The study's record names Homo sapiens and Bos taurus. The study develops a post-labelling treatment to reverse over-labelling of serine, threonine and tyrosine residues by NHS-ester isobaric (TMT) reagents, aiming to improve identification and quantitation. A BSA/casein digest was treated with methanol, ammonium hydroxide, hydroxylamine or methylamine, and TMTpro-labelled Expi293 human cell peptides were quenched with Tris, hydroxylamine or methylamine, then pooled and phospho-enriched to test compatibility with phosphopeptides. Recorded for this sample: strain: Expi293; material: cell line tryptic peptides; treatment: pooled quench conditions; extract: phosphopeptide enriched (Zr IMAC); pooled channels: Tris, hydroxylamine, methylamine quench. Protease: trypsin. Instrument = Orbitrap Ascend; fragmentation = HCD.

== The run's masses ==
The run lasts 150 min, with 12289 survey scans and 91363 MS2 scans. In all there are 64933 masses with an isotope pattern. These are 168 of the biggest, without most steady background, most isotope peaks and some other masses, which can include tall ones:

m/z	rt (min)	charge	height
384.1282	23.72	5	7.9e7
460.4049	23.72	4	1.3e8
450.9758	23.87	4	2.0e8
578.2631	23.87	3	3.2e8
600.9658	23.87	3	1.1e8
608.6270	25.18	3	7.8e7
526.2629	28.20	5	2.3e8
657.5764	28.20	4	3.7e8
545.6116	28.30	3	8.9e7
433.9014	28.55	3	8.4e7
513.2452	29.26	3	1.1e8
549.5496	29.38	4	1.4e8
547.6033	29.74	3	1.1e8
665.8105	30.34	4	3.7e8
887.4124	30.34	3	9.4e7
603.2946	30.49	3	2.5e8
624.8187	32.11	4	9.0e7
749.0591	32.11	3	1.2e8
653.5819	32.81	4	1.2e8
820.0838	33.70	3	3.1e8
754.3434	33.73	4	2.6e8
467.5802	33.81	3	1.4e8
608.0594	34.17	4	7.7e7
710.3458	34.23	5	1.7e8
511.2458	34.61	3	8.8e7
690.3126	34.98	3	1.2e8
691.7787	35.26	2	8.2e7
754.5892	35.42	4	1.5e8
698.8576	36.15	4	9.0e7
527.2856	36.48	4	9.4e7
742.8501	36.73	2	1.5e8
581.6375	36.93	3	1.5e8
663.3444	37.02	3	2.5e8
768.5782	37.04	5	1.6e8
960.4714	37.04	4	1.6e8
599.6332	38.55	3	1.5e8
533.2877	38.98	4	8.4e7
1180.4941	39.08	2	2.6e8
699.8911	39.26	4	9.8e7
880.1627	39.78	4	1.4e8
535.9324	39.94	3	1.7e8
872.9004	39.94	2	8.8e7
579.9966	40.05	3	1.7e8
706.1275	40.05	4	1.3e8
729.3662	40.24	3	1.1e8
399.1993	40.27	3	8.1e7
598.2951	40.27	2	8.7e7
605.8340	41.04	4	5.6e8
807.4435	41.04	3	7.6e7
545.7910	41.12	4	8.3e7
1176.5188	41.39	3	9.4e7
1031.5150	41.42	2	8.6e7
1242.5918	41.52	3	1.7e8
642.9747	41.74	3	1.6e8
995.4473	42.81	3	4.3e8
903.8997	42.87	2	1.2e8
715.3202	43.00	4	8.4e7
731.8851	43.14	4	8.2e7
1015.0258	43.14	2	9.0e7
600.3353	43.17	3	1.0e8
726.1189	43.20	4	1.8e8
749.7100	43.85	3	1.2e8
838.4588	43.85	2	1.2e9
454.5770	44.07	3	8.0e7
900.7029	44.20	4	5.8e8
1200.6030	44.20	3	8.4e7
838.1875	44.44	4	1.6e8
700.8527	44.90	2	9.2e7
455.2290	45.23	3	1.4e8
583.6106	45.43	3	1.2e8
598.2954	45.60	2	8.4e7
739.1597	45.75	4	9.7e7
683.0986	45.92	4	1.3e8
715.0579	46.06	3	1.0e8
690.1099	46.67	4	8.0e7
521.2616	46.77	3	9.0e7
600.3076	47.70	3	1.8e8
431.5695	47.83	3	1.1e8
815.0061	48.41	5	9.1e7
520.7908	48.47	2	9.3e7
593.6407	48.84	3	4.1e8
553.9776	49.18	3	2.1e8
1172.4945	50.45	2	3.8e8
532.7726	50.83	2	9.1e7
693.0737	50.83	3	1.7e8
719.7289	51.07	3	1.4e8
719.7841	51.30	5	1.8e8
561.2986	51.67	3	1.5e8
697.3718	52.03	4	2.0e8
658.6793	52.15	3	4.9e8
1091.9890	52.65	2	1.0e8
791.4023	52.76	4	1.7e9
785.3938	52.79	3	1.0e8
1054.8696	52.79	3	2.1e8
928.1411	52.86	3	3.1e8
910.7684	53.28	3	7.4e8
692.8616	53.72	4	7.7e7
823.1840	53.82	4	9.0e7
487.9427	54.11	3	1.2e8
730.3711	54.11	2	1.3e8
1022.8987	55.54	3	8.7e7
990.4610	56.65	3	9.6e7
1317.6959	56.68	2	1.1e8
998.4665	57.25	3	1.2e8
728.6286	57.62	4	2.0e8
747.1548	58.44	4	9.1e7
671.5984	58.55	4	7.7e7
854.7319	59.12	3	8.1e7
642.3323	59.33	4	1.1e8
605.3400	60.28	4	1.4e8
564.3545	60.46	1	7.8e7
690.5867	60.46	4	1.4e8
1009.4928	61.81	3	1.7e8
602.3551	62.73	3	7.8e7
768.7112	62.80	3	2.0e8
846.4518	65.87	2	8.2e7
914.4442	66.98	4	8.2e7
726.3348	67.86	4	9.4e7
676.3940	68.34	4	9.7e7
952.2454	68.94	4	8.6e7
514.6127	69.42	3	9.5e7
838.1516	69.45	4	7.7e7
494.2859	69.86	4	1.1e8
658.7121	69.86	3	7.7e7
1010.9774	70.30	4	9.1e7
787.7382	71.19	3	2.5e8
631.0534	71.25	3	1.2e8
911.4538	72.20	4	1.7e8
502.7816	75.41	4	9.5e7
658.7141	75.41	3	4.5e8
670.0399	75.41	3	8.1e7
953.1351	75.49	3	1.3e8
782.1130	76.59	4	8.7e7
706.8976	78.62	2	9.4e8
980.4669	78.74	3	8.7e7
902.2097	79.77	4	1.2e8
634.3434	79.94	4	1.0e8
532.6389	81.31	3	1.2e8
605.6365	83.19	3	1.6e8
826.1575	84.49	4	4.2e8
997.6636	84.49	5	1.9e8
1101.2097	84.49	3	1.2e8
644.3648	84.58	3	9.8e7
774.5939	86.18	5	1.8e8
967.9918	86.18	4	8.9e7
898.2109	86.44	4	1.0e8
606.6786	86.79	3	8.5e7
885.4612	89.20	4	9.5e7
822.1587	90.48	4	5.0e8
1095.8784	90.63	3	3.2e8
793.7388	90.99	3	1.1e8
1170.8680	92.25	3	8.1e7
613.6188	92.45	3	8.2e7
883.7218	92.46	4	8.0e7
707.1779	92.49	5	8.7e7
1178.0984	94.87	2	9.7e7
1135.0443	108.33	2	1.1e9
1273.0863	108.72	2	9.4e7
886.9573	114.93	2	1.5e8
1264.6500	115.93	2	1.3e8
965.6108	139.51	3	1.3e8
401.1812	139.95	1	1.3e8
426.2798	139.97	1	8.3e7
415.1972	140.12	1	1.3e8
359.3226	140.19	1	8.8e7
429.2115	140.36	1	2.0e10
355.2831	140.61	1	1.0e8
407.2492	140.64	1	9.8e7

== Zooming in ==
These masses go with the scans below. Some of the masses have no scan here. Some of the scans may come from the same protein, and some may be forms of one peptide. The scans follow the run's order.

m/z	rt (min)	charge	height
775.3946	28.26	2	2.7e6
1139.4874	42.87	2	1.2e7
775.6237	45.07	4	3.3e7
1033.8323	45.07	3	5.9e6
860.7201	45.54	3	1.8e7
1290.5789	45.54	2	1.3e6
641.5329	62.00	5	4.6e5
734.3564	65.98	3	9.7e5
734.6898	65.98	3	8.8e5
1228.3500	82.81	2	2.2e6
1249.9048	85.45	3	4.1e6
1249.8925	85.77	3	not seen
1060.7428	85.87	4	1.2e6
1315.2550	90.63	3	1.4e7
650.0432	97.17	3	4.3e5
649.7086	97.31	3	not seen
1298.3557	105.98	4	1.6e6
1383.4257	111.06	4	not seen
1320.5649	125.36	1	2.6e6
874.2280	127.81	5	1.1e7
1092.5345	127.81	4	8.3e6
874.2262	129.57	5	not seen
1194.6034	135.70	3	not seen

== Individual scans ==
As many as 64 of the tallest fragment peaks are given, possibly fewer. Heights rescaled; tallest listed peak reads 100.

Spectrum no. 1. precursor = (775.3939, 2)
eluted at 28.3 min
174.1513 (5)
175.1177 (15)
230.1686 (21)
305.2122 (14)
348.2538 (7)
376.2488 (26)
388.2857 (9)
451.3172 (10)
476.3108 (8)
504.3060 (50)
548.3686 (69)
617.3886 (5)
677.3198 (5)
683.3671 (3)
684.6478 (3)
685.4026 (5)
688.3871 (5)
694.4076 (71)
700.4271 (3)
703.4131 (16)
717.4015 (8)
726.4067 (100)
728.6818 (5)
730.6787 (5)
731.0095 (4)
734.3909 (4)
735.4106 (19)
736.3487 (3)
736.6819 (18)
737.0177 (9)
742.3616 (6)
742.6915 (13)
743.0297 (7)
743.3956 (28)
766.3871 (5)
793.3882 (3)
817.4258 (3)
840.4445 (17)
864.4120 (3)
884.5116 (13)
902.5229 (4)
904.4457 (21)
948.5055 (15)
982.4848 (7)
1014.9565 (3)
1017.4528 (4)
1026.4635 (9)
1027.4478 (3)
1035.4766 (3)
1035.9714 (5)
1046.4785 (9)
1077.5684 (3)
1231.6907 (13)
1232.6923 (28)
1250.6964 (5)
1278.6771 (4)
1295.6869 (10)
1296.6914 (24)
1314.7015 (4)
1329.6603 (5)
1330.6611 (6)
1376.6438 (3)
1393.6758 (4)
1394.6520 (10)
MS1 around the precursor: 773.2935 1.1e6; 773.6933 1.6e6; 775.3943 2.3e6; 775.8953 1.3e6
Suggested sequence: (tmtpro)-AQPSM(ox)S(ph)PK(tmtpro)
Certainty: near certain
Protein: Cytoplasmic 60S subunit biogenesis factor ZNF622 (ZNF622, Q969S3)
Fragment annotation: 305.2122: cleaved tag, 348.2538: a1, 376.2488: b1, 451.3172: y1, 476.3108: a2, 504.3060: b2, 548.3686: y2, 617.3886: y3-H3PO4, 688.3871: b4, 726.4067: prec-H3PO4++, 743.3956: prec-CH4SO++, 766.3871: prec-H2O++, 904.4457: b6-H3PO4, 948.5055: y6-H3PO4, 982.4848: y6-CH4SO, 1035.4766: b7-CH4SO, 1046.4785: y6

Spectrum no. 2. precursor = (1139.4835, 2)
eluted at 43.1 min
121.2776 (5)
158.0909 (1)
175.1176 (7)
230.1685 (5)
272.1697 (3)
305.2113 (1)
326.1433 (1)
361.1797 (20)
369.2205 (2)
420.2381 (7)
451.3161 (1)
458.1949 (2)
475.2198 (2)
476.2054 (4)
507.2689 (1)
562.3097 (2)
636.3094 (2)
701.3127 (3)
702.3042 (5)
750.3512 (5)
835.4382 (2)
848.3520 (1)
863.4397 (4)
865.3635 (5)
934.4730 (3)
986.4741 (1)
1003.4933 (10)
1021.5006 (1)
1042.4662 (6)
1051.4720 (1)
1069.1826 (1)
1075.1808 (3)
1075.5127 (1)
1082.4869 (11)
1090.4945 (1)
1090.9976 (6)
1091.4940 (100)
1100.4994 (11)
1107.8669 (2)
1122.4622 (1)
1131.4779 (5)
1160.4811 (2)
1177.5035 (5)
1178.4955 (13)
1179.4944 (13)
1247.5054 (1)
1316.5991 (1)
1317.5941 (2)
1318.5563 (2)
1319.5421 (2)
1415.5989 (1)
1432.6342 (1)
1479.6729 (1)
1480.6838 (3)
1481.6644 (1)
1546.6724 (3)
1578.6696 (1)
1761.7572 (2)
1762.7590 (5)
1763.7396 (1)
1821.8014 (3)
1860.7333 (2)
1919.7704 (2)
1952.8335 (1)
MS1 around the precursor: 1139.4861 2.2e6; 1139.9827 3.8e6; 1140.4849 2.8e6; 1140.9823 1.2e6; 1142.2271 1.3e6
Suggested sequence: (tmtpro)-DSENLAS(ph)PSEYPENGER
Certainty: near certain
Protein: Nuclear pore complex protein Nup98-Nup96 (NUP98, P52948)
Fragment annotation: 158.0909: y1-NH3, 175.1176: y1, 305.2113: cleaved tag, 361.1797: y3, 420.2381: b1, 458.1949: y4-NH3, 475.2198: y4, 507.2689: b2, 636.3094: b3, 701.3127: y6, 750.3512: b4, 835.4382: a5, 863.4397: b5, 934.4730: b6, 1003.4933: b7-H3PO4, 1090.4945: prec-H3PO4++, 1160.4811: y10-NH3, 1177.5035: y10, 1479.6729: b11-H3PO4

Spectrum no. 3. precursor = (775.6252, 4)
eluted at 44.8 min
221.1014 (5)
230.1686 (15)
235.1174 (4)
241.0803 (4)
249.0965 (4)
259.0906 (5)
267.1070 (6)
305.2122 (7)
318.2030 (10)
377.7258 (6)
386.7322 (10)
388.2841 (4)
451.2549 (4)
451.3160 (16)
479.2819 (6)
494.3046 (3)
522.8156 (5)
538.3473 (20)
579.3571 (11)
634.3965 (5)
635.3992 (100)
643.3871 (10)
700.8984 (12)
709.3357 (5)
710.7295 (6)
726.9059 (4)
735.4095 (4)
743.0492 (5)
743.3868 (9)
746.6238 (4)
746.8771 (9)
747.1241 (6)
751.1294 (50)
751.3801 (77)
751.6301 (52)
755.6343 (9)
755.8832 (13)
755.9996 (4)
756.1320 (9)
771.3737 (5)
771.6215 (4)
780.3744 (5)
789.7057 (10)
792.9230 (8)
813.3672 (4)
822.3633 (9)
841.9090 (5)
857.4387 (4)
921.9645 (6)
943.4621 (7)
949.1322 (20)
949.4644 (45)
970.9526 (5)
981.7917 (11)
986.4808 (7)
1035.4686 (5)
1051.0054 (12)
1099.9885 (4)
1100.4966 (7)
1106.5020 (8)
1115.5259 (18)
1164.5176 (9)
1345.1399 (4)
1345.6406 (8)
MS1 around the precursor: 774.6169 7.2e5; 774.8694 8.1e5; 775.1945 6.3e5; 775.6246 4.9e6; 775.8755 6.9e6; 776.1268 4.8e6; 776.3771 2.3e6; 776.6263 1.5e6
Suggested sequence: (tmtpro)-SK(tmtpro)YGLQDS(ph)DEEEEEHPSK(tmtpro)
Certainty: near certain
Protein: Nuclear pore complex protein Nup98-Nup96 (NUP98, P52948)
Fragment annotation: 235.1174: HP internal, 241.0803: EE-H2O internal, 249.0965: EH-H2O internal, 259.0906: EE internal, 267.1070: EH internal, 305.2122: cleaved tag, 318.2030: y3++, 377.7258: y4-H2O++, 386.7322: y4++, 451.2549: y5++, 451.3160: y1, 494.3046: b3++, 522.8156: b4++, 538.3473: y2, 579.3571: b5++, 635.3992: y3, 643.3871: b6++, 700.8984: b7++, 709.3357: y9++, 735.4095: b8-H3PO4++, 751.1294: prec-H3PO4++++, 751.3801: prec-H3PO4++++ isotope, 751.6301: prec-H3PO4++++ 2nd isotope, 771.3737: prec-NH3++++, 771.6215: prec-NH3++++ isotope, 792.9230: b9-H3PO4++, 822.3633: b15+++, 841.9090: b9++, 857.4387: b10-H3PO4++, 921.9645: b11-H3PO4++, 970.9526: b11++, 986.4808: b12-H3PO4++, 1035.4686: b12++, 1051.0054: b13-H3PO4++, 1099.9885: b13++, 1100.4966: b13++ isotope, 1115.5259: b14-H3PO4++, 1164.5176: b14++

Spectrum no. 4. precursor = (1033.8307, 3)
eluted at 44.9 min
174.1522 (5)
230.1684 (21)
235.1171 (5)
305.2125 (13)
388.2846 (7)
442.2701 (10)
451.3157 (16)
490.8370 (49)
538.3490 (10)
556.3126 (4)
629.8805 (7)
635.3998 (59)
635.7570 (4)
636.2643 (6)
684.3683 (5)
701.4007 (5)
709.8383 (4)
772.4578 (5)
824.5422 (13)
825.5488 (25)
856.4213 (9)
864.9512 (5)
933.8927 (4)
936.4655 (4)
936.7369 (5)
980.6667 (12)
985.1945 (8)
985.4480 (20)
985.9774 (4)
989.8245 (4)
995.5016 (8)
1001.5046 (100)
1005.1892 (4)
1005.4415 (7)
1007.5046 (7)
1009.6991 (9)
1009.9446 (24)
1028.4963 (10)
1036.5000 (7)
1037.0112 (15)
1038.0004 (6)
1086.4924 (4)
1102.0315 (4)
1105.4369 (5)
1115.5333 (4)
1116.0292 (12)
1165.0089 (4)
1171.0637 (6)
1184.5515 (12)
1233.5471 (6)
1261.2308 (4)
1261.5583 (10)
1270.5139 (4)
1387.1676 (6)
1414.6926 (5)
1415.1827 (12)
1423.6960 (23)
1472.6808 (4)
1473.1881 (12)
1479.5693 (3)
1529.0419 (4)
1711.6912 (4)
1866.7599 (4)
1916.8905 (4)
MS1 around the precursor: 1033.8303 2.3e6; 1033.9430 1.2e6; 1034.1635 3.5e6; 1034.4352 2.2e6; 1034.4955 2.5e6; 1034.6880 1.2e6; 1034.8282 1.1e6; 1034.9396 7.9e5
Same neutral mass as scan 3, at another charge and at about the same time. The peaks in common include scan 3's y1, y2 and y3.
Suggested sequence: (tmtpro)-SK(tmtpro)YGLQDS(ph)DEEEEEHPSK(tmtpro)
Certainty: toss-up
Next best: (tmtpro)-SK(tmtpro)Y(ph)GLQDSDEEEEEHPSK(tmtpro), long shot
The fragments leave the site open.
Protein: Nuclear pore complex protein Nup98-Nup96 (NUP98, P52948), if the peptide is right
Fragment annotation, taking the likeliest candidate: 305.2125: cleaved tag, 451.3157: y1, 538.3490: y2, 635.3998: y3, 772.4578: y4, 824.5422: b2, 1115.5333: b14-H3PO4++

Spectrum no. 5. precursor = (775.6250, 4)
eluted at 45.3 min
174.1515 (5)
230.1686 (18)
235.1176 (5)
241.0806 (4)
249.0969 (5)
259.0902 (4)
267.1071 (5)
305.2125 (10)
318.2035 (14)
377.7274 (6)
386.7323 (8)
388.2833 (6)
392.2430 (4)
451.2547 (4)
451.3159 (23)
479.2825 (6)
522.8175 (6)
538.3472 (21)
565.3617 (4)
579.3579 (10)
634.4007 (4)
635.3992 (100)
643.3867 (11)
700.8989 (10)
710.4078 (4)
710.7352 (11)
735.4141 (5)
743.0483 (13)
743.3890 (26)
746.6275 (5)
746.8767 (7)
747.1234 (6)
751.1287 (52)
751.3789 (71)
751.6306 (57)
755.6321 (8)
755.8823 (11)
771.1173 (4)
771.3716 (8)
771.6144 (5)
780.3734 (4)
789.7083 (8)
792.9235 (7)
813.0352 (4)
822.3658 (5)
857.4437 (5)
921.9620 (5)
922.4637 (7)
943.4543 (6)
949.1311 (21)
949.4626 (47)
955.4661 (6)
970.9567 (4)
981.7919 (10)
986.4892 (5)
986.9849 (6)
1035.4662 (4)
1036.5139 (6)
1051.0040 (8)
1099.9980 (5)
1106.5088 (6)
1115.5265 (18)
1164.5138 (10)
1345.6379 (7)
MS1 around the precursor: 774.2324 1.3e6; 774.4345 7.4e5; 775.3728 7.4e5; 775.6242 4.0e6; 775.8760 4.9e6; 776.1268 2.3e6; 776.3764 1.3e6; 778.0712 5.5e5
The same precursor as scan 3 and at about the same time. Shared peaks include scan 3's b14++, b15+++, y1, y2, y3, y3++, y4++ and y5++.
Suggested sequence: (tmtpro)-SK(tmtpro)YGLQDS(ph)DEEEEEHPSK(tmtpro)
Certainty: near certain
Protein: Nuclear pore complex protein Nup98-Nup96 (NUP98, P52948)
Fragment annotation: 235.1176: HP internal, 241.0806: EE-H2O internal, 249.0969: EH-H2O internal, 259.0902: EE internal, 267.1071: EH internal, 305.2125: cleaved tag, 318.2035: y3++, 377.7274: y4-H2O++, 386.7323: y4++, 392.2430: b1, 451.2547: y5++, 451.3159: y1, 522.8175: b4++, 538.3472: y2, 579.3579: b5++, 635.3992: y3, 643.3867: b6++, 700.8989: b7++, 735.4141: b8-H3PO4++, 751.1287: prec-H3PO4++++, 751.3789: prec-H3PO4++++ isotope, 751.6306: prec-H3PO4++++ 2nd isotope, 771.1173: prec-H2O++++, 771.3716: prec-NH3++++, 792.9235: b9-H3PO4++, 822.3658: b15+++, 857.4437: b10-H3PO4++, 921.9620: b11-H3PO4++, 922.4637: b11-H3PO4++ isotope, 970.9567: b11++, 986.4892: b12-H3PO4++, 986.9849: b12-H3PO4++ isotope, 1035.4662: b12++, 1051.0040: b13-H3PO4++, 1099.9980: b13++, 1115.5265: b14-H3PO4++, 1164.5138: b14++

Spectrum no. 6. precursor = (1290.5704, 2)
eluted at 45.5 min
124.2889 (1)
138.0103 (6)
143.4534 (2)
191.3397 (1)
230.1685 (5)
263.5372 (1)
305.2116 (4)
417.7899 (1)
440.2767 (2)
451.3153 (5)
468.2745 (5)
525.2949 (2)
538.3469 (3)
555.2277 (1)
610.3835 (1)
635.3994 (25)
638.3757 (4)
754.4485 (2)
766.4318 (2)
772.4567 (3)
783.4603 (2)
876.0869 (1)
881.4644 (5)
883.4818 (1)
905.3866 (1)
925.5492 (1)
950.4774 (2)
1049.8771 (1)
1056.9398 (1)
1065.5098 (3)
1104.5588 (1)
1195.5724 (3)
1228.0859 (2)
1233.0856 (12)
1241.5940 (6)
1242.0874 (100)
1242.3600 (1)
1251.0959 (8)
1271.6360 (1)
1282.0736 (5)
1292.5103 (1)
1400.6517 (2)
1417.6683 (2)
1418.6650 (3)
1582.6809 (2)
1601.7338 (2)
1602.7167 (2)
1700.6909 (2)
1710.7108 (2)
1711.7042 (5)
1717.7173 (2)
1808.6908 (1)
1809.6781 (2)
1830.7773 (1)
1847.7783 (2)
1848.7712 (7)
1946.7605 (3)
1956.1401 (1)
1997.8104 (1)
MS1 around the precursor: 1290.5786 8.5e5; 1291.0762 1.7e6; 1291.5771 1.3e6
Against scan 5, the neutral mass is about 519.34 Da lighter. Shared peaks include scan 5's y1, y2 and y3.
Suggested sequence: (tmtpro)-YGLQDS(ph)DEEEEEHPSK(tmtpro)
Certainty: near certain
Protein: Nuclear pore complex protein Nup98-Nup96 (NUP98, P52948)
Fragment annotation: 305.2116: cleaved tag, 440.2767: a1, 451.3153: y1, 468.2745: b1, 525.2949: b2, 538.3469: y2, 610.3835: a3, 635.3994: y3, 638.3757: b3, 754.4485: y4-H2O, 766.4318: b4, 772.4567: y4, 881.4644: b5, 883.4818: y5-H2O, 950.4774: b6-H3PO4, 1056.9398: y15++, 1065.5098: b7-H3PO4, 1241.5940: prec-H3PO4++, 1417.6683: y9, 1710.7108: b12-H3PO4, 1808.6908: b12, 1847.7783: b13-H3PO4

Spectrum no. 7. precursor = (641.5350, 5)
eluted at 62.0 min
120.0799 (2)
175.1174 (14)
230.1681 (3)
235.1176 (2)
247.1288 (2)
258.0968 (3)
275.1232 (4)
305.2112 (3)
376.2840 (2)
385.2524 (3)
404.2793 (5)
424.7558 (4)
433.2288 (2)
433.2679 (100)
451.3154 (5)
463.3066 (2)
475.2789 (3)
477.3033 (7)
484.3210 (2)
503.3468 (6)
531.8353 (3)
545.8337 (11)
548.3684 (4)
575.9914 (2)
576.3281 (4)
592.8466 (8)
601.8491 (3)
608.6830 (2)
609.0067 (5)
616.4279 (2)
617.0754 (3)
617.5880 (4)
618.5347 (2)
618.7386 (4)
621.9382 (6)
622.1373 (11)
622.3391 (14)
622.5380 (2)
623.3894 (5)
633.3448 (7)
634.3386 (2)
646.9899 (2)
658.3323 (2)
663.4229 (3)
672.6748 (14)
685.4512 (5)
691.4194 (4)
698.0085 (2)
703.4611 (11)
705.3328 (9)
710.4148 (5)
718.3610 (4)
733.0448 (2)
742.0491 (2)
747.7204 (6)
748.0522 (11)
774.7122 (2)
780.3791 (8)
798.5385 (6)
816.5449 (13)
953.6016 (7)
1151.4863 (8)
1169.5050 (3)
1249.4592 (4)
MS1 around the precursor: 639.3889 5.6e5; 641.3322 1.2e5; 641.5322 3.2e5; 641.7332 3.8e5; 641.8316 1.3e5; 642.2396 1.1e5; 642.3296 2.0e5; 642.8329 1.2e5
Suggested sequence: (tmtpro)-VVLSLHHPPDRTS(ph)DSTPDPQRVPLR
Certainty: likely
Next best: (tmtpro)-VVLSLHHPPDRT(ph)SDSTPDPQRVPLR, long shot
The fragments leave the site open.
Protein: Nuclear pore complex protein Nup98-Nup96 (NUP98, P52948)
Fragment annotation, taking the likeliest candidate: 175.1174: y1, 235.1176: HP internal, 247.1288: HH-CO internal, 275.1232: HH internal, 305.2112: cleaved tag, 376.2840: a1, 385.2524: y3, 404.2793: b1, 424.7558: y7-NH3++, 433.2679: y7++, 477.3033: b6++, 484.3210: y4, 503.3468: b2, 545.8337: b7++, 616.4279: b3, 621.9382: prec-H3PO4^5, 622.1373: prec-H3PO4^5 isotope, 622.3391: prec-H3PO4^5 2nd isotope, 622.5380: prec-H3PO4^5 3rd isotope, 623.3894: y5-NH3, 633.3448: y11++, 646.9899: b14+++, 685.4512: b4-H2O, 691.4194: PQRVPL internal, 703.4611: b4, 705.3328: y18+++, 780.3791: b18+++, 798.5385: b5-H2O, 816.5449: b5, 953.6016: b6

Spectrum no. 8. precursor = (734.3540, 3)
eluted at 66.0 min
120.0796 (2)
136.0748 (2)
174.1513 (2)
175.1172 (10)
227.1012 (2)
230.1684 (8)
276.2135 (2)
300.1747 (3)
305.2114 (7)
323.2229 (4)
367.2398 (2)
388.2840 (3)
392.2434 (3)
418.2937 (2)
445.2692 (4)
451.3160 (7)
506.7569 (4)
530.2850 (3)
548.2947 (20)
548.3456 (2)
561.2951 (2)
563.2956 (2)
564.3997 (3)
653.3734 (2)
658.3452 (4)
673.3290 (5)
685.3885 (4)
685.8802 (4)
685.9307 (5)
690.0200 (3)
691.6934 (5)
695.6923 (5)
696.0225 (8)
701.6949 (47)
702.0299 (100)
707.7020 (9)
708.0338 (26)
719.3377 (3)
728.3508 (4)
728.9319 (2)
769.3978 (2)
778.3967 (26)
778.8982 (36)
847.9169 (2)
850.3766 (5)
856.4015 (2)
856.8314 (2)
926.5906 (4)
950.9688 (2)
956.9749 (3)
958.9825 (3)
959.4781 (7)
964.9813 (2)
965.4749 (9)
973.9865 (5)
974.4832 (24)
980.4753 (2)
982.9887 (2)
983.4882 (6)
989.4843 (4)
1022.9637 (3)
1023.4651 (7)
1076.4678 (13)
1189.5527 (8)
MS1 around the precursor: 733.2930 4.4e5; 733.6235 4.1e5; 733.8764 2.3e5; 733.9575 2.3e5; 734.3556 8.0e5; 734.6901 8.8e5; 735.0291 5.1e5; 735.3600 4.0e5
Suggested sequence: (tmtpro)-SSS(ph)PIRLPEMSGGQTNR
Certainty: very likely
Next best: (tmtpro)-SS(ph)SPIRLPEMSGGQTNR, long shot
The fragments leave the site open.
Protein: 1-phosphatidylinositol 3-phosphate 5-kinase (PIKFYVE, Q9Y2I7)
Fragment annotation, taking the likeliest candidate: 175.1172: y1, 305.2114: cleaved tag, 367.2398: PIR internal, 392.2434: b1, 506.7569: b6++, 548.2947: b3-H3PO4, 563.2956: b7++, 673.3290: y12++, 701.6949: prec-H3PO4+++, 702.0299: prec-H3PO4+++ isotope, 719.3377: y7, 728.3508: prec-H2O+++, 769.3978: y14-H2O++, 778.3967: y14++, 778.8982: y14++ isotope, 850.3766: y8, 856.4015: b5, 964.9813: b16-H3PO4++, 1076.4678: y10, 1189.5527: y11

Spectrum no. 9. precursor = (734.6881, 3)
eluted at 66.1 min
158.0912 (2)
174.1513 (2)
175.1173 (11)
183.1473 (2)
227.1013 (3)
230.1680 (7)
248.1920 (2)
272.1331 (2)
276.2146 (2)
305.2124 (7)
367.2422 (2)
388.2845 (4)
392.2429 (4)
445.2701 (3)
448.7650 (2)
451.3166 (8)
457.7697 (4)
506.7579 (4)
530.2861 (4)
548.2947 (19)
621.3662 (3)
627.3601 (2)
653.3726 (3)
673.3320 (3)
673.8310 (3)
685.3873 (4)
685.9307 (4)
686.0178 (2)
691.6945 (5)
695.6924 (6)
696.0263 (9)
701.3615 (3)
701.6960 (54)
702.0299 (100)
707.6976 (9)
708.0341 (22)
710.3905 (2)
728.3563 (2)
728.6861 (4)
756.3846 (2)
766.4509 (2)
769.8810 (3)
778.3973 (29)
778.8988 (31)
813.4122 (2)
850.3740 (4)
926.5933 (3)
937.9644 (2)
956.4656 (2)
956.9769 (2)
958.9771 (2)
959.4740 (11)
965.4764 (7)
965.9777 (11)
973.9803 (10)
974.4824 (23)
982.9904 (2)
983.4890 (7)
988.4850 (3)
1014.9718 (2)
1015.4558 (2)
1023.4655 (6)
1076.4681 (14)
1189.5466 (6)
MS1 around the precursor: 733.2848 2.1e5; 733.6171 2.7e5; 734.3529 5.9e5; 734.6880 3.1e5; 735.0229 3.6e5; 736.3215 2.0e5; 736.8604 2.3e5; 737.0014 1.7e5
Suggested sequence: (tmtpro)-SSS(ph)PIRLPEMSGGQTNR isolated at M+1
Certainty: likely
Next best: (tmtpro)-SS(ph)SPIRLPEMSGGQTNR isolated at M+1, long shot
The fragments leave the site open.
Protein: 1-phosphatidylinositol 3-phosphate 5-kinase (PIKFYVE, Q9Y2I7)
Fragment annotation, taking the likeliest candidate: 158.0912: y1-NH3, 175.1173: y1, 272.1331: y2-NH3, 305.2124: cleaved tag, 367.2422: PIR internal, 392.2429: b1, 457.7697: b6-H3PO4++, 506.7579: b6++, 548.2947: b3-H3PO4, 627.3601: b9-H3PO4++, 673.3320: y12++, 673.8310: y12++ isotope, 701.6960: prec-H3PO4+++, 702.0299: prec-H3PO4+++ isotope, 728.3563: prec-H2O+++, 728.6861: prec-NH3+++, 769.8810: y14-NH3++, 778.3973: y14++, 778.8988: y14++ isotope, 850.3740: y8, 1076.4681: y10, 1189.5466: y11

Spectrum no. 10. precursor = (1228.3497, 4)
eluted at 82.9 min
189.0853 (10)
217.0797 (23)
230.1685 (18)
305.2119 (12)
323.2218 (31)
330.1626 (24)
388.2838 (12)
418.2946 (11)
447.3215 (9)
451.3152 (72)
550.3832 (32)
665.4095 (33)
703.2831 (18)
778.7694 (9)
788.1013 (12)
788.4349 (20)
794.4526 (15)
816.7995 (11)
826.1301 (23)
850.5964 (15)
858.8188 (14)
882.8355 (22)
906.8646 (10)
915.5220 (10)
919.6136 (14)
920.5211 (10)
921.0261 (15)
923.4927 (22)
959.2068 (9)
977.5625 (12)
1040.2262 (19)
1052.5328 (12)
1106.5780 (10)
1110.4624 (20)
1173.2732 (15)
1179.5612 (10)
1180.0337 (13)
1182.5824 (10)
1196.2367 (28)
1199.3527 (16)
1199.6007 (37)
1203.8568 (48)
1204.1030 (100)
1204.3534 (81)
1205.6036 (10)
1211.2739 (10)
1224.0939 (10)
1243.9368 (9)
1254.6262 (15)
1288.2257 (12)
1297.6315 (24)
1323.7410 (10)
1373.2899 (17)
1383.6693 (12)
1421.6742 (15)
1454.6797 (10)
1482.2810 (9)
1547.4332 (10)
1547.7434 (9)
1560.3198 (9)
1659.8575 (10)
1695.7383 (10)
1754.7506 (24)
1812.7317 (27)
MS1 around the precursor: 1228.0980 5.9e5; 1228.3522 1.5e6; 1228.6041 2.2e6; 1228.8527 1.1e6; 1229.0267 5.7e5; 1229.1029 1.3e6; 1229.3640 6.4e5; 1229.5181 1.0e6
Suggested sequence: unassigned

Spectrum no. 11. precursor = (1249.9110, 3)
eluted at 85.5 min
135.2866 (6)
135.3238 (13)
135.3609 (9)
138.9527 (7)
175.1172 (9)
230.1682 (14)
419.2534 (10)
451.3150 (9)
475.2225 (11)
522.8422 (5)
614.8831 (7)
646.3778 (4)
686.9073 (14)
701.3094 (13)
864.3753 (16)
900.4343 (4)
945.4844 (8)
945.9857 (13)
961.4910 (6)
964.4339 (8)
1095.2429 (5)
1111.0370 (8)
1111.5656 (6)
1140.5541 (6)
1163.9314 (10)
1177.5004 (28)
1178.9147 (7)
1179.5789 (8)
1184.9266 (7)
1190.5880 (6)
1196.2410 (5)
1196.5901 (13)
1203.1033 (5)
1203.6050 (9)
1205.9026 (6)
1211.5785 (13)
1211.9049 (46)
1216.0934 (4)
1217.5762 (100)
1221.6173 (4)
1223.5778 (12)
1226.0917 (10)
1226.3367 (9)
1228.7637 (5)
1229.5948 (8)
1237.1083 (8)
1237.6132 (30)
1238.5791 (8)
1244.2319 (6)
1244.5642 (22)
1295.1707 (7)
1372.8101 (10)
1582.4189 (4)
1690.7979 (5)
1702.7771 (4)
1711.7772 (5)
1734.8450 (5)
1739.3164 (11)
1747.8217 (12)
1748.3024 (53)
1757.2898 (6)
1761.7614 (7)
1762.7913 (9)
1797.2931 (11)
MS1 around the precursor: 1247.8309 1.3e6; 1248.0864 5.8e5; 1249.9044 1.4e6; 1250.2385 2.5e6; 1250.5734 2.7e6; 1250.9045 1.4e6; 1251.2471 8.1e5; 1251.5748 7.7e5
Compared with scan 2, the neutral mass is about 1469.76 Da heavier. The peaks in common include scan 2's y1, y4, y6 and y10.
Suggested sequence: (tmtpro)-NLNNSNLFSPVNRDSENLAS(ph)PSEYPENGER
Certainty: likely
Next best: (tmtpro)-NLNNSNLFSPVNRDS(ph)ENLASPSEYPENGER, long shot; (tmtpro)-NLNNSNLFS(ph)PVNRDSENLASPSEYPENGER, long shot
The fragments leave the site open.
Protein: Nuclear pore complex protein Nup98-Nup96 (NUP98, P52948)
Fragment annotation, taking the likeliest candidate: 175.1172: y1, 419.2534: b1, 475.2225: y4, 646.3778: b3, 701.3094: y6, 864.3753: y7, 945.4844: b14++, 945.9857: b14++ isotope, 961.4910: b6, 1177.5004: y10, 1237.1083: b20-H3PO4++, 1244.2319: prec-NH3+++, 1244.5642: prec-NH3+++ isotope

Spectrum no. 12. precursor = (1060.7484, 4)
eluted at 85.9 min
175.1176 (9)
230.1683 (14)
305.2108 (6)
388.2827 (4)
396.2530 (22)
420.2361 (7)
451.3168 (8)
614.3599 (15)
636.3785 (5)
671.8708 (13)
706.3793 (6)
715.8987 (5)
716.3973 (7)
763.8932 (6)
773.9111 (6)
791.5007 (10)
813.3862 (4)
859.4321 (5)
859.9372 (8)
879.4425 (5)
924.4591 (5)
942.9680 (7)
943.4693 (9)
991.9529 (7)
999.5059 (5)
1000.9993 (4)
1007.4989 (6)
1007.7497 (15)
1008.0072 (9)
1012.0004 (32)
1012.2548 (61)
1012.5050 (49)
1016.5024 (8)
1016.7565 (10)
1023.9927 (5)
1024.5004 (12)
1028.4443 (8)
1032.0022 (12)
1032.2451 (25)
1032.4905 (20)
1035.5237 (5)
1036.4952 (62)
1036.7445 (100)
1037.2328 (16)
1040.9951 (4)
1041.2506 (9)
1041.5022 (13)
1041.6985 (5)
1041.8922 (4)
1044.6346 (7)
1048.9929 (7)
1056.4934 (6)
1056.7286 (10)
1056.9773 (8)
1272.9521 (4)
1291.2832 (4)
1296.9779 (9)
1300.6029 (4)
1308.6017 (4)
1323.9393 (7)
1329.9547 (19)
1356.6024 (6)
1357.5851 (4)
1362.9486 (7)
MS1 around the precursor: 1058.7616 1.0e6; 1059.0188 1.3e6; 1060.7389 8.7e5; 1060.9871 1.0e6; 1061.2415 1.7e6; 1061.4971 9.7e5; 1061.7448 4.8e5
Suggested sequence: (tmtpro)-DIK(tmtpro)FDDS(ph)DTEQIAEEGDDNLANSAS(ph)PSK(tmtpro)R
Certainty: likely
Next best: (tmtpro)-DIK(tmtpro)FDDS(ph)DTEQIAEEGDDNLANS(ph)ASPSK(tmtpro)R, long shot
The fragments leave the site open.
Protein: 1-phosphatidylinositol 3-phosphate 5-kinase (PIKFYVE, Q9Y2I7)
Fragment annotation, taking the likeliest candidate: 175.1176: y1, 305.2108: cleaved tag, 396.2530: y4++, 420.2361: b1, 614.3599: b5++, 671.8708: b6++, 706.3793: b7-H3PO4++, 715.8987: y11-H3PO4++, 716.3973: y11-H3PO4++ isotope, 763.8932: b8-H3PO4++, 791.5007: y4, 813.3862: y12-H2O++, 859.4321: y14-H3PO4++, 859.9372: y14-H3PO4++ isotope, 942.9680: b11-H3PO4++, 943.4693: b11-H3PO4++ isotope, 991.9529: b11++, 999.5059: b12-H3PO4++, 1012.5050: y6-NH3, 1023.9927: y17-H3PO4++, 1024.5004: y17-H3PO4++ isotope, 1028.4443: y16-H2O++, 1056.4934: prec-NH3++++, 1308.6017: y21++, 1356.6024: b18++, 1357.5851: y22-NH3++

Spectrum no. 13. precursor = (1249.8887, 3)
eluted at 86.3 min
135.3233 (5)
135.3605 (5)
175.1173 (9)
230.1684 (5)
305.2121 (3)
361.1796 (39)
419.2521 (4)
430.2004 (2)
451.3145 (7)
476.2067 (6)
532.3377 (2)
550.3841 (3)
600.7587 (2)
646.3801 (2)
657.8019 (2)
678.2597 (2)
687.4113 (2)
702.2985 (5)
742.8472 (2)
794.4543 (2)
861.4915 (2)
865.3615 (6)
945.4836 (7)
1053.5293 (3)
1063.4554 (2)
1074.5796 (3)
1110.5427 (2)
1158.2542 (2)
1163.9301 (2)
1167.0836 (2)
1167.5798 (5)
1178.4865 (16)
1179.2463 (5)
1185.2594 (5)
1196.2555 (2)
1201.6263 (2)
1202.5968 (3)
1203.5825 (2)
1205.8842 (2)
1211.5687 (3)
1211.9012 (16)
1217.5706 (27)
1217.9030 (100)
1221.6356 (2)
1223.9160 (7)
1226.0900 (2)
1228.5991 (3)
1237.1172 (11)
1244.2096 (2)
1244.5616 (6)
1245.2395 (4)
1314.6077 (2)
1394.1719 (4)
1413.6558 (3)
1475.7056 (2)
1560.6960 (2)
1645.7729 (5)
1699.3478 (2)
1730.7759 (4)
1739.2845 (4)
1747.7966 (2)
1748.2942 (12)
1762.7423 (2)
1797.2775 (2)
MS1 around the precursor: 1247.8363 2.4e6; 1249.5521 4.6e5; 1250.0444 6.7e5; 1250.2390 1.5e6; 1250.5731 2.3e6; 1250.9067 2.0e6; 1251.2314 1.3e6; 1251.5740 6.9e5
Suggested sequence: (tmtpro)-NLNNSNLFSPVNRDSENLAS(ph)PSEYPENGER
Certainty: likely
Next best: (tmtpro)-NLNNSNLFSPVNRDSENLASPS(ph)EYPENGER, long shot
The fragments leave the site open.
Protein: Nuclear pore complex protein Nup98-Nup96 (NUP98, P52948)
Fragment annotation, taking the likeliest candidate: 175.1173: y1, 305.2121: cleaved tag, 361.1796: y3, 419.2521: b1, 532.3377: b2, 646.3801: b3, 945.4836: b14++, 1053.5293: b16++, 1074.5796: b7, 1110.5427: b17++, 1167.0836: b18++, 1167.5798: b18++ isotope, 1202.5968: b19++, 1221.6356: b8, 1237.1172: b20-H3PO4++, 1244.2096: prec-NH3+++

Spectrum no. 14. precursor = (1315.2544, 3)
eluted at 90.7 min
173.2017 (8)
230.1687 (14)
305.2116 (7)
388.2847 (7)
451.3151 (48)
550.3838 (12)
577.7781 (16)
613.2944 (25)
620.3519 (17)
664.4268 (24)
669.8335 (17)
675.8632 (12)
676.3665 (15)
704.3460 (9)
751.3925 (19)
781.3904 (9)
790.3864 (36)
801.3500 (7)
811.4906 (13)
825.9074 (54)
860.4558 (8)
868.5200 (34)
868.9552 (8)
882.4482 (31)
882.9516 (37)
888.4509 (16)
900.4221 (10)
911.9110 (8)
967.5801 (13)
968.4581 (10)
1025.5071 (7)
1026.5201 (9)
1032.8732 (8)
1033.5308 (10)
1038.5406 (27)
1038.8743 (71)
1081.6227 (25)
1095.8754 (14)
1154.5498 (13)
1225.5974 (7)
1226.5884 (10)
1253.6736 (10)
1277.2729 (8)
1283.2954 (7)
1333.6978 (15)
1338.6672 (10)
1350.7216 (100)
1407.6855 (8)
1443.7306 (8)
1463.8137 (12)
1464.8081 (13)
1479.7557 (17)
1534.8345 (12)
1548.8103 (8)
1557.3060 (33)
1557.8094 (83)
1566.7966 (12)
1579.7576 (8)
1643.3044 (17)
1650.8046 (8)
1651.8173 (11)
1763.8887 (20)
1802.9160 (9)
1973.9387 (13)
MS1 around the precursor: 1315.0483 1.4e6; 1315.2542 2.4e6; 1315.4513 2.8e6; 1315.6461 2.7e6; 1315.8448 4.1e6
Suggested sequence: (tmtpro)-NFNASWNSIPNTNDPC(cam)ADNYRGSAPES(ph)EK(tmtpro)
Certainty: toss-up
Next best: (tmtpro)-NFNASWNSIPNTNDPC(cam)ADNYRGS(ph)APESEK(tmtpro), long shot
The fragments leave the site open.
Protein: Mast cell carboxypeptidase A (CPA3, P15088), if the peptide is right
Fragment annotation, taking the likeliest candidate: 305.2116: cleaved tag, 451.3151: y1, 751.3925: b4, 1033.5308: y7-H3PO4, 1225.5974: b8, 1338.6672: b9, 1650.8046: b12, 1651.8173: b12 isotope

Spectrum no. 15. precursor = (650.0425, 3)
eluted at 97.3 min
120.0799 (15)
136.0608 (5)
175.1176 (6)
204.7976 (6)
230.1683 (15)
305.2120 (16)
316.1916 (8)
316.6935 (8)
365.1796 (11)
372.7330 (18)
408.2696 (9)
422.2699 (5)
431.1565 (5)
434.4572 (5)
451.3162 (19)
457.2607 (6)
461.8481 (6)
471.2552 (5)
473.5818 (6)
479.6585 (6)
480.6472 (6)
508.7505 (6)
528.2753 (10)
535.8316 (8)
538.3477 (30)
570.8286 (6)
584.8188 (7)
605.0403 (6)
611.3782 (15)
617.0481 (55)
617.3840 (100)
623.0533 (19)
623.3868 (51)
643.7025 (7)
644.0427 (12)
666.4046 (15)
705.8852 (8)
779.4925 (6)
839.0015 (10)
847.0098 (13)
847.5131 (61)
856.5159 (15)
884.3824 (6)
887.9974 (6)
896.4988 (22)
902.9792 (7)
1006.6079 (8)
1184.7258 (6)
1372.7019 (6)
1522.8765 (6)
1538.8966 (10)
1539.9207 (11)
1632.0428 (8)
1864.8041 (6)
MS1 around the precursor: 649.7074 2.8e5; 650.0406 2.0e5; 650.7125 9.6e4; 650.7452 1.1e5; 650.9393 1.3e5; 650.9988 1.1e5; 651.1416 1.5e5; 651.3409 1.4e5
Suggested sequence: (tmtpro)-TRS(ph)LVGGLLQSK(tmtpro) isolated at M+1
Certainty: likely
Next best: (tmtpro)-T(ph)RSLVGGLLQSK(tmtpro) isolated at M+1, long shot
The fragments leave the site open.
Protein: Nuclear pore complex protein Nup98-Nup96 (NUP98, P52948)
Fragment annotation, taking the likeliest candidate: 305.2120: cleaved tag, 316.1916: b3-H3PO4++, 316.6935: b3-H3PO4++ isotope, 365.1796: b3++, 372.7330: b4-H3PO4++, 422.2699: b5-H3PO4++, 451.3162: y1, 471.2552: b5++, 528.2753: b7++, 535.8316: b8-H3PO4++, 538.3477: y2, 584.8188: b8++, 617.0481: prec-H3PO4+++, 617.3840: prec-H3PO4+++ isotope, 643.7025: prec-H2O+++, 644.0427: prec-NH3+++, 666.4046: y3, 779.4925: y4, 1006.6079: y7

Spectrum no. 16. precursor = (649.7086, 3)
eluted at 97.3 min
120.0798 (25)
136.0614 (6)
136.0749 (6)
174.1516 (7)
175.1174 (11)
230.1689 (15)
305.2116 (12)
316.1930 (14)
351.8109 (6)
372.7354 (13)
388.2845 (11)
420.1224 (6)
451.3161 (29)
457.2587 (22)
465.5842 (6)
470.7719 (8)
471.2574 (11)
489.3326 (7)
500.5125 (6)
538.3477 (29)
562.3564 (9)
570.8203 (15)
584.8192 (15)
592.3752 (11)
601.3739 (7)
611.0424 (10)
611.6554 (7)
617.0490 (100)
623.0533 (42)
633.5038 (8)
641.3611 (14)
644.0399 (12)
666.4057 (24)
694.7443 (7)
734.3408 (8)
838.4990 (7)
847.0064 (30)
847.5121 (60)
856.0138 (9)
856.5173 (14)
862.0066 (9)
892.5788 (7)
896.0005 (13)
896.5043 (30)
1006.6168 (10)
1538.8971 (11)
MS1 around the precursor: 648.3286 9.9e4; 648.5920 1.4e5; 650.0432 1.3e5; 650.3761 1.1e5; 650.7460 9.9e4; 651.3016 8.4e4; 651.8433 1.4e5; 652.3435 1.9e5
Suggested sequence: (tmtpro)-TRS(ph)LVGGLLQSK(tmtpro)
Certainty: very likely
Protein: Nuclear pore complex protein Nup98-Nup96 (NUP98, P52948)
Fragment annotation: 305.2116: cleaved tag, 316.1930: b3-H3PO4++, 372.7354: b4-H3PO4++, 451.3161: y1, 471.2574: b5++, 538.3477: y2, 562.3564: b2, 584.8192: b8++, 592.3752: b9-H3PO4++, 601.3739: y9-NH3++, 617.0490: prec-H3PO4+++, 641.3611: b9++, 644.0399: prec-NH3+++, 666.4057: y3, 892.5788: y5, 1006.6168: y7

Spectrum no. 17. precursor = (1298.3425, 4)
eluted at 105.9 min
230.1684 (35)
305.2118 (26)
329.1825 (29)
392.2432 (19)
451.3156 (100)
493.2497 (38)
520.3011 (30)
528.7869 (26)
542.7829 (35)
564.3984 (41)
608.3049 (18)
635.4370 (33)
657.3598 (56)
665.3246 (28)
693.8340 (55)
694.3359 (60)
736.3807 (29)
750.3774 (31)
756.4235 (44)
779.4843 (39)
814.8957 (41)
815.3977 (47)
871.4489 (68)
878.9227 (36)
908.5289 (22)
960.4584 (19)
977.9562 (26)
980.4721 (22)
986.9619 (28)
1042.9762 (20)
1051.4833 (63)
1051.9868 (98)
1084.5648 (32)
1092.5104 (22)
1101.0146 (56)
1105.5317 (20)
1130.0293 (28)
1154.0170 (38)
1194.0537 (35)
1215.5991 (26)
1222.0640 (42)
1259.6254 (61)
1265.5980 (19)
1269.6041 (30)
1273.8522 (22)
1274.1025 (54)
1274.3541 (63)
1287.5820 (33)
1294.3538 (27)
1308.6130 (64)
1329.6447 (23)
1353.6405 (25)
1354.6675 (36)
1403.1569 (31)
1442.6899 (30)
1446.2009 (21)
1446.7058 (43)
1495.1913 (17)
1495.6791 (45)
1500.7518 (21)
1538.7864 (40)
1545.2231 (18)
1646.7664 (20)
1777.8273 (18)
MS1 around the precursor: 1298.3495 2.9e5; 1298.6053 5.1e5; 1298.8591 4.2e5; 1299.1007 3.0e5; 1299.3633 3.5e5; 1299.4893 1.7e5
Suggested sequence: (tmtpro)-YGDLPMY(ph)IISNGIDDDPHAAQDNLRVYYM(ox)QTY(ph)VNEALK(tmtpro)
Certainty: long shot
Next best: (tmtpro)-YGDLPMY(ph)IISNGIDDDPHAAQDNLRVY(ph)YM(ox)QTYVNEALK(tmtpro), long shot; (tmtpro)-YGDLPMY(ph)IISNGIDDDPHAAQDNLRVYY(ph)M(ox)QTYVNEALK(tmtpro), long shot; (tmtpro)-YGDLPMYIISNGIDDDPHAAQDNLRVYY(ph)M(ox)QTY(ph)VNEALK(tmtpro), long shot
The fragments leave the site open.
Protein: Klotho (KL, E1BAI2, Bos taurus), if the peptide is right
Fragment annotation, taking the likeliest candidate: 305.2118: cleaved tag, 451.3156: y1, 564.3984: y2, 635.4370: y3, 1273.8522: prec-H3PO4++++, 1274.1025: prec-H3PO4++++ isotope, 1274.3541: prec-H3PO4++++ 2nd isotope

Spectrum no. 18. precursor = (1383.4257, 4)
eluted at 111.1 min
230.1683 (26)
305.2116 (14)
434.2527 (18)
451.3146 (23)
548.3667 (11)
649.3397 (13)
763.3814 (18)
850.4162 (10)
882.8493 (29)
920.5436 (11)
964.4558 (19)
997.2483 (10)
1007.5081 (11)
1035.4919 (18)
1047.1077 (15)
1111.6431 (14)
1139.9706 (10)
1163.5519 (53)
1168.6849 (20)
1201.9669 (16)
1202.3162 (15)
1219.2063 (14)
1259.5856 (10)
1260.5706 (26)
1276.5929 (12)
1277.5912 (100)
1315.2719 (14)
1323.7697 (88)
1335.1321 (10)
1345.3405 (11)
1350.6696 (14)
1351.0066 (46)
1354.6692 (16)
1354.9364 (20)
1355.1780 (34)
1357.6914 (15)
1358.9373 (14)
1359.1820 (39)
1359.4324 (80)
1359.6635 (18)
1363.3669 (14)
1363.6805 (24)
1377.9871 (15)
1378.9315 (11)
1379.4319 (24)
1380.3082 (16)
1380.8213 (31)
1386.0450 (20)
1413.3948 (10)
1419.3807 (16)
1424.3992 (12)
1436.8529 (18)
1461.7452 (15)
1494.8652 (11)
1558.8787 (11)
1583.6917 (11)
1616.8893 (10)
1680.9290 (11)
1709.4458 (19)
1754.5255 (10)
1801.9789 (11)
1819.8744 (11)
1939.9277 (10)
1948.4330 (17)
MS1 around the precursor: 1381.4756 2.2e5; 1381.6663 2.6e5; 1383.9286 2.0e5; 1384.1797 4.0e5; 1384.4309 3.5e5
Suggested sequence: (tmtpro)-ETNNSNAQNPS(ph)EEEGEGQDEDILPLTLEEK(tmtpro)ENK(tmtpro)EYLK(tmtpro)
Certainty: very likely
Protein: 52 kDa repressor of the inhibitor of the protein kinase (THAP12, O43422)
Fragment annotation: 305.2116: cleaved tag, 434.2527: b1, 451.3146: y1, 649.3397: b3, 763.3814: b4, 850.4162: b5, 882.8493: y14+++, 920.5436: y15+++, 964.4558: b6, 1035.4919: b7, 1047.1077: y9++, 1111.6431: y10++, 1163.5519: b8, 1259.5856: b9-H2O, 1260.5706: b9-NH3, 1277.5912: b9, 1323.7697: y14++, 1358.9373: prec-H3PO4++++, 1359.1820: prec-H3PO4++++ isotope, 1359.4324: prec-H3PO4++++ 2nd isotope, 1378.9315: prec-H2O++++, 1380.3082: y15++, 1380.8213: y15++ isotope, 1436.8529: y16++, 1558.8787: y18++, 1801.9789: y23++

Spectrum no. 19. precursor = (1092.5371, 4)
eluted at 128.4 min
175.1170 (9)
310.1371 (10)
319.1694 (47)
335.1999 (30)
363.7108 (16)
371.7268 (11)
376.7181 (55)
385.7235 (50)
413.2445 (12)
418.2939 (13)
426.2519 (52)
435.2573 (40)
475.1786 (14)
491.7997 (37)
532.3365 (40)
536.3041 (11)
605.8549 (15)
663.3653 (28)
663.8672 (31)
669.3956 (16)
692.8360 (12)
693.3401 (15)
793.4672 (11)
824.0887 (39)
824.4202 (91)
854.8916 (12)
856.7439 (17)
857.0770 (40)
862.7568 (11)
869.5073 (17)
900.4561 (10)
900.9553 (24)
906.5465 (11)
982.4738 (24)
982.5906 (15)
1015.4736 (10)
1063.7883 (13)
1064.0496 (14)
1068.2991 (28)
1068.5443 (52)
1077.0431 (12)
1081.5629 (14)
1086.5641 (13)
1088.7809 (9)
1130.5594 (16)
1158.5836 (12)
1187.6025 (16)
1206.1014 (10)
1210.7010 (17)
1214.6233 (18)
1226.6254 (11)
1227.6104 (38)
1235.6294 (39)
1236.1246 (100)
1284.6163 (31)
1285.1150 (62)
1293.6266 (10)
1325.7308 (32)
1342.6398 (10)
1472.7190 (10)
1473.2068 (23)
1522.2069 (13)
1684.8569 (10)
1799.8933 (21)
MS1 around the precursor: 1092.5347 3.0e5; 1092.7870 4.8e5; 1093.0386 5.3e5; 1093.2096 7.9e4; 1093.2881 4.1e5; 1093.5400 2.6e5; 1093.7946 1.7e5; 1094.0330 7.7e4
Suggested sequence: (tmtpro)-INHTVILDDPFDDPPDLLIPDRS(ph)PEPTREQLDSGR
Certainty: very likely
Protein: Peptidyl-prolyl cis-trans isomerase-like 4 (PPIL4, Q8WUA2)
Fragment annotation: 175.1170: y1, 310.1371: DPP internal, 319.1694: y3, 335.1999: b3++, 376.7181: b4-H2O++, 385.7235: b4++, 418.2939: b1, 426.2519: b5-H2O++, 435.2573: b5++, 475.1786: DDPF internal, 491.7997: b6++, 532.3365: b2, 536.3041: PPDLL internal, 605.8549: b8++, 663.3653: b9++, 663.8672: b9++ isotope, 669.3956: b3, 692.8360: y12++, 693.3401: y12++ isotope, 856.7439: y22+++, 857.0770: y22+++ isotope, 869.5073: b5, 900.4561: b13++, 982.5906: b6, 1158.5836: y10, 1210.7010: b8, 1235.6294: y22-H3PO4++, 1236.1246: y22-H3PO4++ isotope, 1284.6163: y22++, 1285.1150: y22++ isotope, 1325.7308: b9, 1472.7190: y26-H3PO4++, 1684.8569: b12, 1799.8933: b13

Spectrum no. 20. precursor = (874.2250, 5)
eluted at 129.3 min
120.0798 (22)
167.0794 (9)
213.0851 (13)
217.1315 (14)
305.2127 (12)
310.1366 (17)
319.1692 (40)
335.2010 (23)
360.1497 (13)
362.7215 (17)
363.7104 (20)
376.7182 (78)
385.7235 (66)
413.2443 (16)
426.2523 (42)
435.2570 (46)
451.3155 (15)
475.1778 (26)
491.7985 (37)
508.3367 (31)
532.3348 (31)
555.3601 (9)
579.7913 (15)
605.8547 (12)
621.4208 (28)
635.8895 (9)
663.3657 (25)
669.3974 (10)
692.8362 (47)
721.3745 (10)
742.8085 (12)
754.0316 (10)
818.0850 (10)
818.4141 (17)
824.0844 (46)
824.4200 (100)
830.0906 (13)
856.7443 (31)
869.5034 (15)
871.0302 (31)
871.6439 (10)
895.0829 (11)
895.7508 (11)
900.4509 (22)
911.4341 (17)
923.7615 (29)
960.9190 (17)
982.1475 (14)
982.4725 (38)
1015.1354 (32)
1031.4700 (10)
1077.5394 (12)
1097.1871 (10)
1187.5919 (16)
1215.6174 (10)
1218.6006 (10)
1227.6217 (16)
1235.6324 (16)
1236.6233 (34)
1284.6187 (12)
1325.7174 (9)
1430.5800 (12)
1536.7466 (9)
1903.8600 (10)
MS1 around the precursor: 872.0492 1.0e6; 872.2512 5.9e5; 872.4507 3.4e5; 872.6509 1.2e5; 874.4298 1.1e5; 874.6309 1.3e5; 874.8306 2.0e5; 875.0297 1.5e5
Same neutral mass as scan 19, in a different charge state. Recurring here: scan 19's b8++, b9, b9++, b13++, y3, y12++, y22++ and y22+++.
Suggested sequence: (tmtpro)-INHTVILDDPFDDPPDLLIPDRS(ph)PEPTREQLDSGR
Certainty: very likely
Protein: Peptidyl-prolyl cis-trans isomerase-like 4 (PPIL4, Q8WUA2)
Fragment annotation: 120.0798: immonium F, 213.0851: DP internal, 305.2127: cleaved tag, 310.1366: DPP internal, 319.1692: y3, 335.2010: b3++, 360.1497: DPF internal, 376.7182: b4-H2O++, 385.7235: b4++, 426.2523: b5-H2O++, 435.2570: b5++, 475.1778: DDPF internal, 491.7985: b6++, 532.3348: b2, 579.7913: y10++, 605.8547: b8++, 663.3657: b9++, 669.3974: b3, 692.8362: y12++, 856.7443: y22+++, 869.5034: b5, 895.0829: y23+++, 900.4509: b13++, 911.4341: y16-H3PO4++, 1235.6324: y22-H3PO4++, 1284.6187: y22++, 1325.7174: b9

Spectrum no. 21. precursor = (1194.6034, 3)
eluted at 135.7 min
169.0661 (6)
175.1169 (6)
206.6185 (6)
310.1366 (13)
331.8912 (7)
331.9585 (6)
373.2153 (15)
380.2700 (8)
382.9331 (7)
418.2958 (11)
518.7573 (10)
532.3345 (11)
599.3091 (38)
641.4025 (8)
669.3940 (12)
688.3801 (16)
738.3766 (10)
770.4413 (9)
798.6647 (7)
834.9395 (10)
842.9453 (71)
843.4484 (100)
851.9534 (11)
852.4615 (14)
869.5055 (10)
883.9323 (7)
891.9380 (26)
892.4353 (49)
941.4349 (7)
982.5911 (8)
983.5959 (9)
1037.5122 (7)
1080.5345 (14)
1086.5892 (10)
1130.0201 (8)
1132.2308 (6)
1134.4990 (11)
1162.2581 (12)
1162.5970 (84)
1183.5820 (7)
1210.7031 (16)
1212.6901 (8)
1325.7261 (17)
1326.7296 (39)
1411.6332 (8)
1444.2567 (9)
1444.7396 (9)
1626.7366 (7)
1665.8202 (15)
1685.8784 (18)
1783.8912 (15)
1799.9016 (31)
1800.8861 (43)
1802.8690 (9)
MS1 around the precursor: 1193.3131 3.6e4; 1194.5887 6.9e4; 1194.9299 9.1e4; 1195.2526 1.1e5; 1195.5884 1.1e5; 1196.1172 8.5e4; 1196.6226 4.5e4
Compared with scan 20, this peptide measures about 785.30 Da lighter. Recurring here: scan 20's b2, b3, b5 and b9.
Suggested sequence: (tmtpro)-INHTVILDDPFDDPPDLLIPDRS(ph)PEPTR
Certainty: very likely
Protein: Peptidyl-prolyl cis-trans isomerase-like 4 (PPIL4, Q8WUA2)
Fragment annotation: 175.1169: y1, 310.1366: DPP internal, 373.2153: y3, 418.2958: b1, 518.7573: y9-H3PO4++, 532.3345: b2, 599.3091: y5, 641.4025: a3, 669.3940: b3, 688.3801: y12-H3PO4++, 770.4413: b4, 842.9453: b12++, 843.4484: b12++ isotope, 869.5055: b5, 891.9380: y15++, 892.4353: y15++ isotope, 982.5911: b6, 983.5959: b6 isotope, 1134.4990: y9, 1210.7031: b8, 1325.7261: b9, 1799.9016: b13

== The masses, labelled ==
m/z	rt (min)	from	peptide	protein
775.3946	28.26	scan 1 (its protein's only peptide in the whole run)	(tmtpro)-AQPSM(ox)S(ph)PK(tmtpro)	ZNF622 (rests on one peptide)
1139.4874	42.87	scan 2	(tmtpro)-DSENLAS(ph)PSEYPENGER	NUP98
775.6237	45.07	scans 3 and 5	(tmtpro)-SK(tmtpro)YGLQDS(ph)DEEEEEHPSK(tmtpro)	NUP98
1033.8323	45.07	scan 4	(tmtpro)-SK(tmtpro)YGLQDS(ph)DEEEEEHPSK(tmtpro) (uncertain)	NUP98, if the peptide is right
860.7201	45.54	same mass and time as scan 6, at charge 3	(tmtpro)-YGLQDS(ph)DEEEEEHPSK(tmtpro)	NUP98
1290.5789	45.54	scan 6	(tmtpro)-YGLQDS(ph)DEEEEEHPSK(tmtpro)	NUP98
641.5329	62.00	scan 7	(tmtpro)-VVLSLHHPPDRTS(ph)DSTPDPQRVPLR (site uncertain)	NUP98
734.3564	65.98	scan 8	(tmtpro)-SSS(ph)PIRLPEMSGGQTNR (site uncertain)	PIKFYVE
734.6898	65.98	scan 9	(tmtpro)-SSS(ph)PIRLPEMSGGQTNR isolated at M+1 (site uncertain)	PIKFYVE
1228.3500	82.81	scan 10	not assigned	-
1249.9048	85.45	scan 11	(tmtpro)-NLNNSNLFSPVNRDSENLAS(ph)PSEYPENGER (site uncertain)	NUP98
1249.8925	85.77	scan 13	(tmtpro)-NLNNSNLFSPVNRDSENLAS(ph)PSEYPENGER (site uncertain)	NUP98
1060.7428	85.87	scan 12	(tmtpro)-DIK(tmtpro)FDDS(ph)DTEQIAEEGDDNLANSAS(ph)PSK(tmtpro)R (site uncertain)	PIKFYVE
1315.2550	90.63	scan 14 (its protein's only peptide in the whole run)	(tmtpro)-NFNASWNSIPNTNDPC(cam)ADNYRGSAPES(ph)EK(tmtpro) (only a guess)	CPA3, if the peptide is right (rests on one peptide)
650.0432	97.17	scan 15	(tmtpro)-TRS(ph)LVGGLLQSK(tmtpro) isolated at M+1 (site uncertain)	NUP98
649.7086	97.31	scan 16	(tmtpro)-TRS(ph)LVGGLLQSK(tmtpro)	NUP98
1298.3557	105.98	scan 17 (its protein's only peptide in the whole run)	(tmtpro)-YGDLPMY(ph)IISNGIDDDPHAAQDNLRVYYM(ox)QTY(ph)VNEALK(tmtpro) (only a guess)	Klotho (E1BAI2), if the peptide is right (rests on one peptide)
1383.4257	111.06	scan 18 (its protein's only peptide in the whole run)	(tmtpro)-ETNNSNAQNPS(ph)EEEGEGQDEDILPLTLEEK(tmtpro)ENK(tmtpro)EYLK(tmtpro)	THAP12 (rests on one peptide)
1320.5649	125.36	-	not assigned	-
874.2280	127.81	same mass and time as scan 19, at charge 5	(tmtpro)-INHTVILDDPFDDPPDLLIPDRS(ph)PEPTREQLDSGR	PPIL4
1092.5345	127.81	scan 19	(tmtpro)-INHTVILDDPFDDPPDLLIPDRS(ph)PEPTREQLDSGR	PPIL4
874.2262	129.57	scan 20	(tmtpro)-INHTVILDDPFDDPPDLLIPDRS(ph)PEPTREQLDSGR	PPIL4
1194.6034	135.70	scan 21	(tmtpro)-INHTVILDDPFDDPPDLLIPDRS(ph)PEPTR	PPIL4

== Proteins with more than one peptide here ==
- Scans 2, 3, 5, 6, 7, 11, 13, 15 and 16: 6 peptides of Nuclear pore complex protein Nup98-Nup96 (NUP98, P52948). These scans cover residues 604-633, 881-898, 1041-1052 and 1757-1781 of its 1817 residues. Scan 4 may belong here too.
- Scans 8, 9 and 12: 2 peptides of 1-phosphatidylinositol 3-phosphate 5-kinase (PIKFYVE, Q9Y2I7). These scans cover residues 469-497 and 1712-1728 of its 2098 residues.
- Scans 19, 20 and 21: 2 peptides of Peptidyl-prolyl cis-trans isomerase-like 4 (PPIL4, Q8WUA2). These scans cover residues 156-190 of its 492 residues.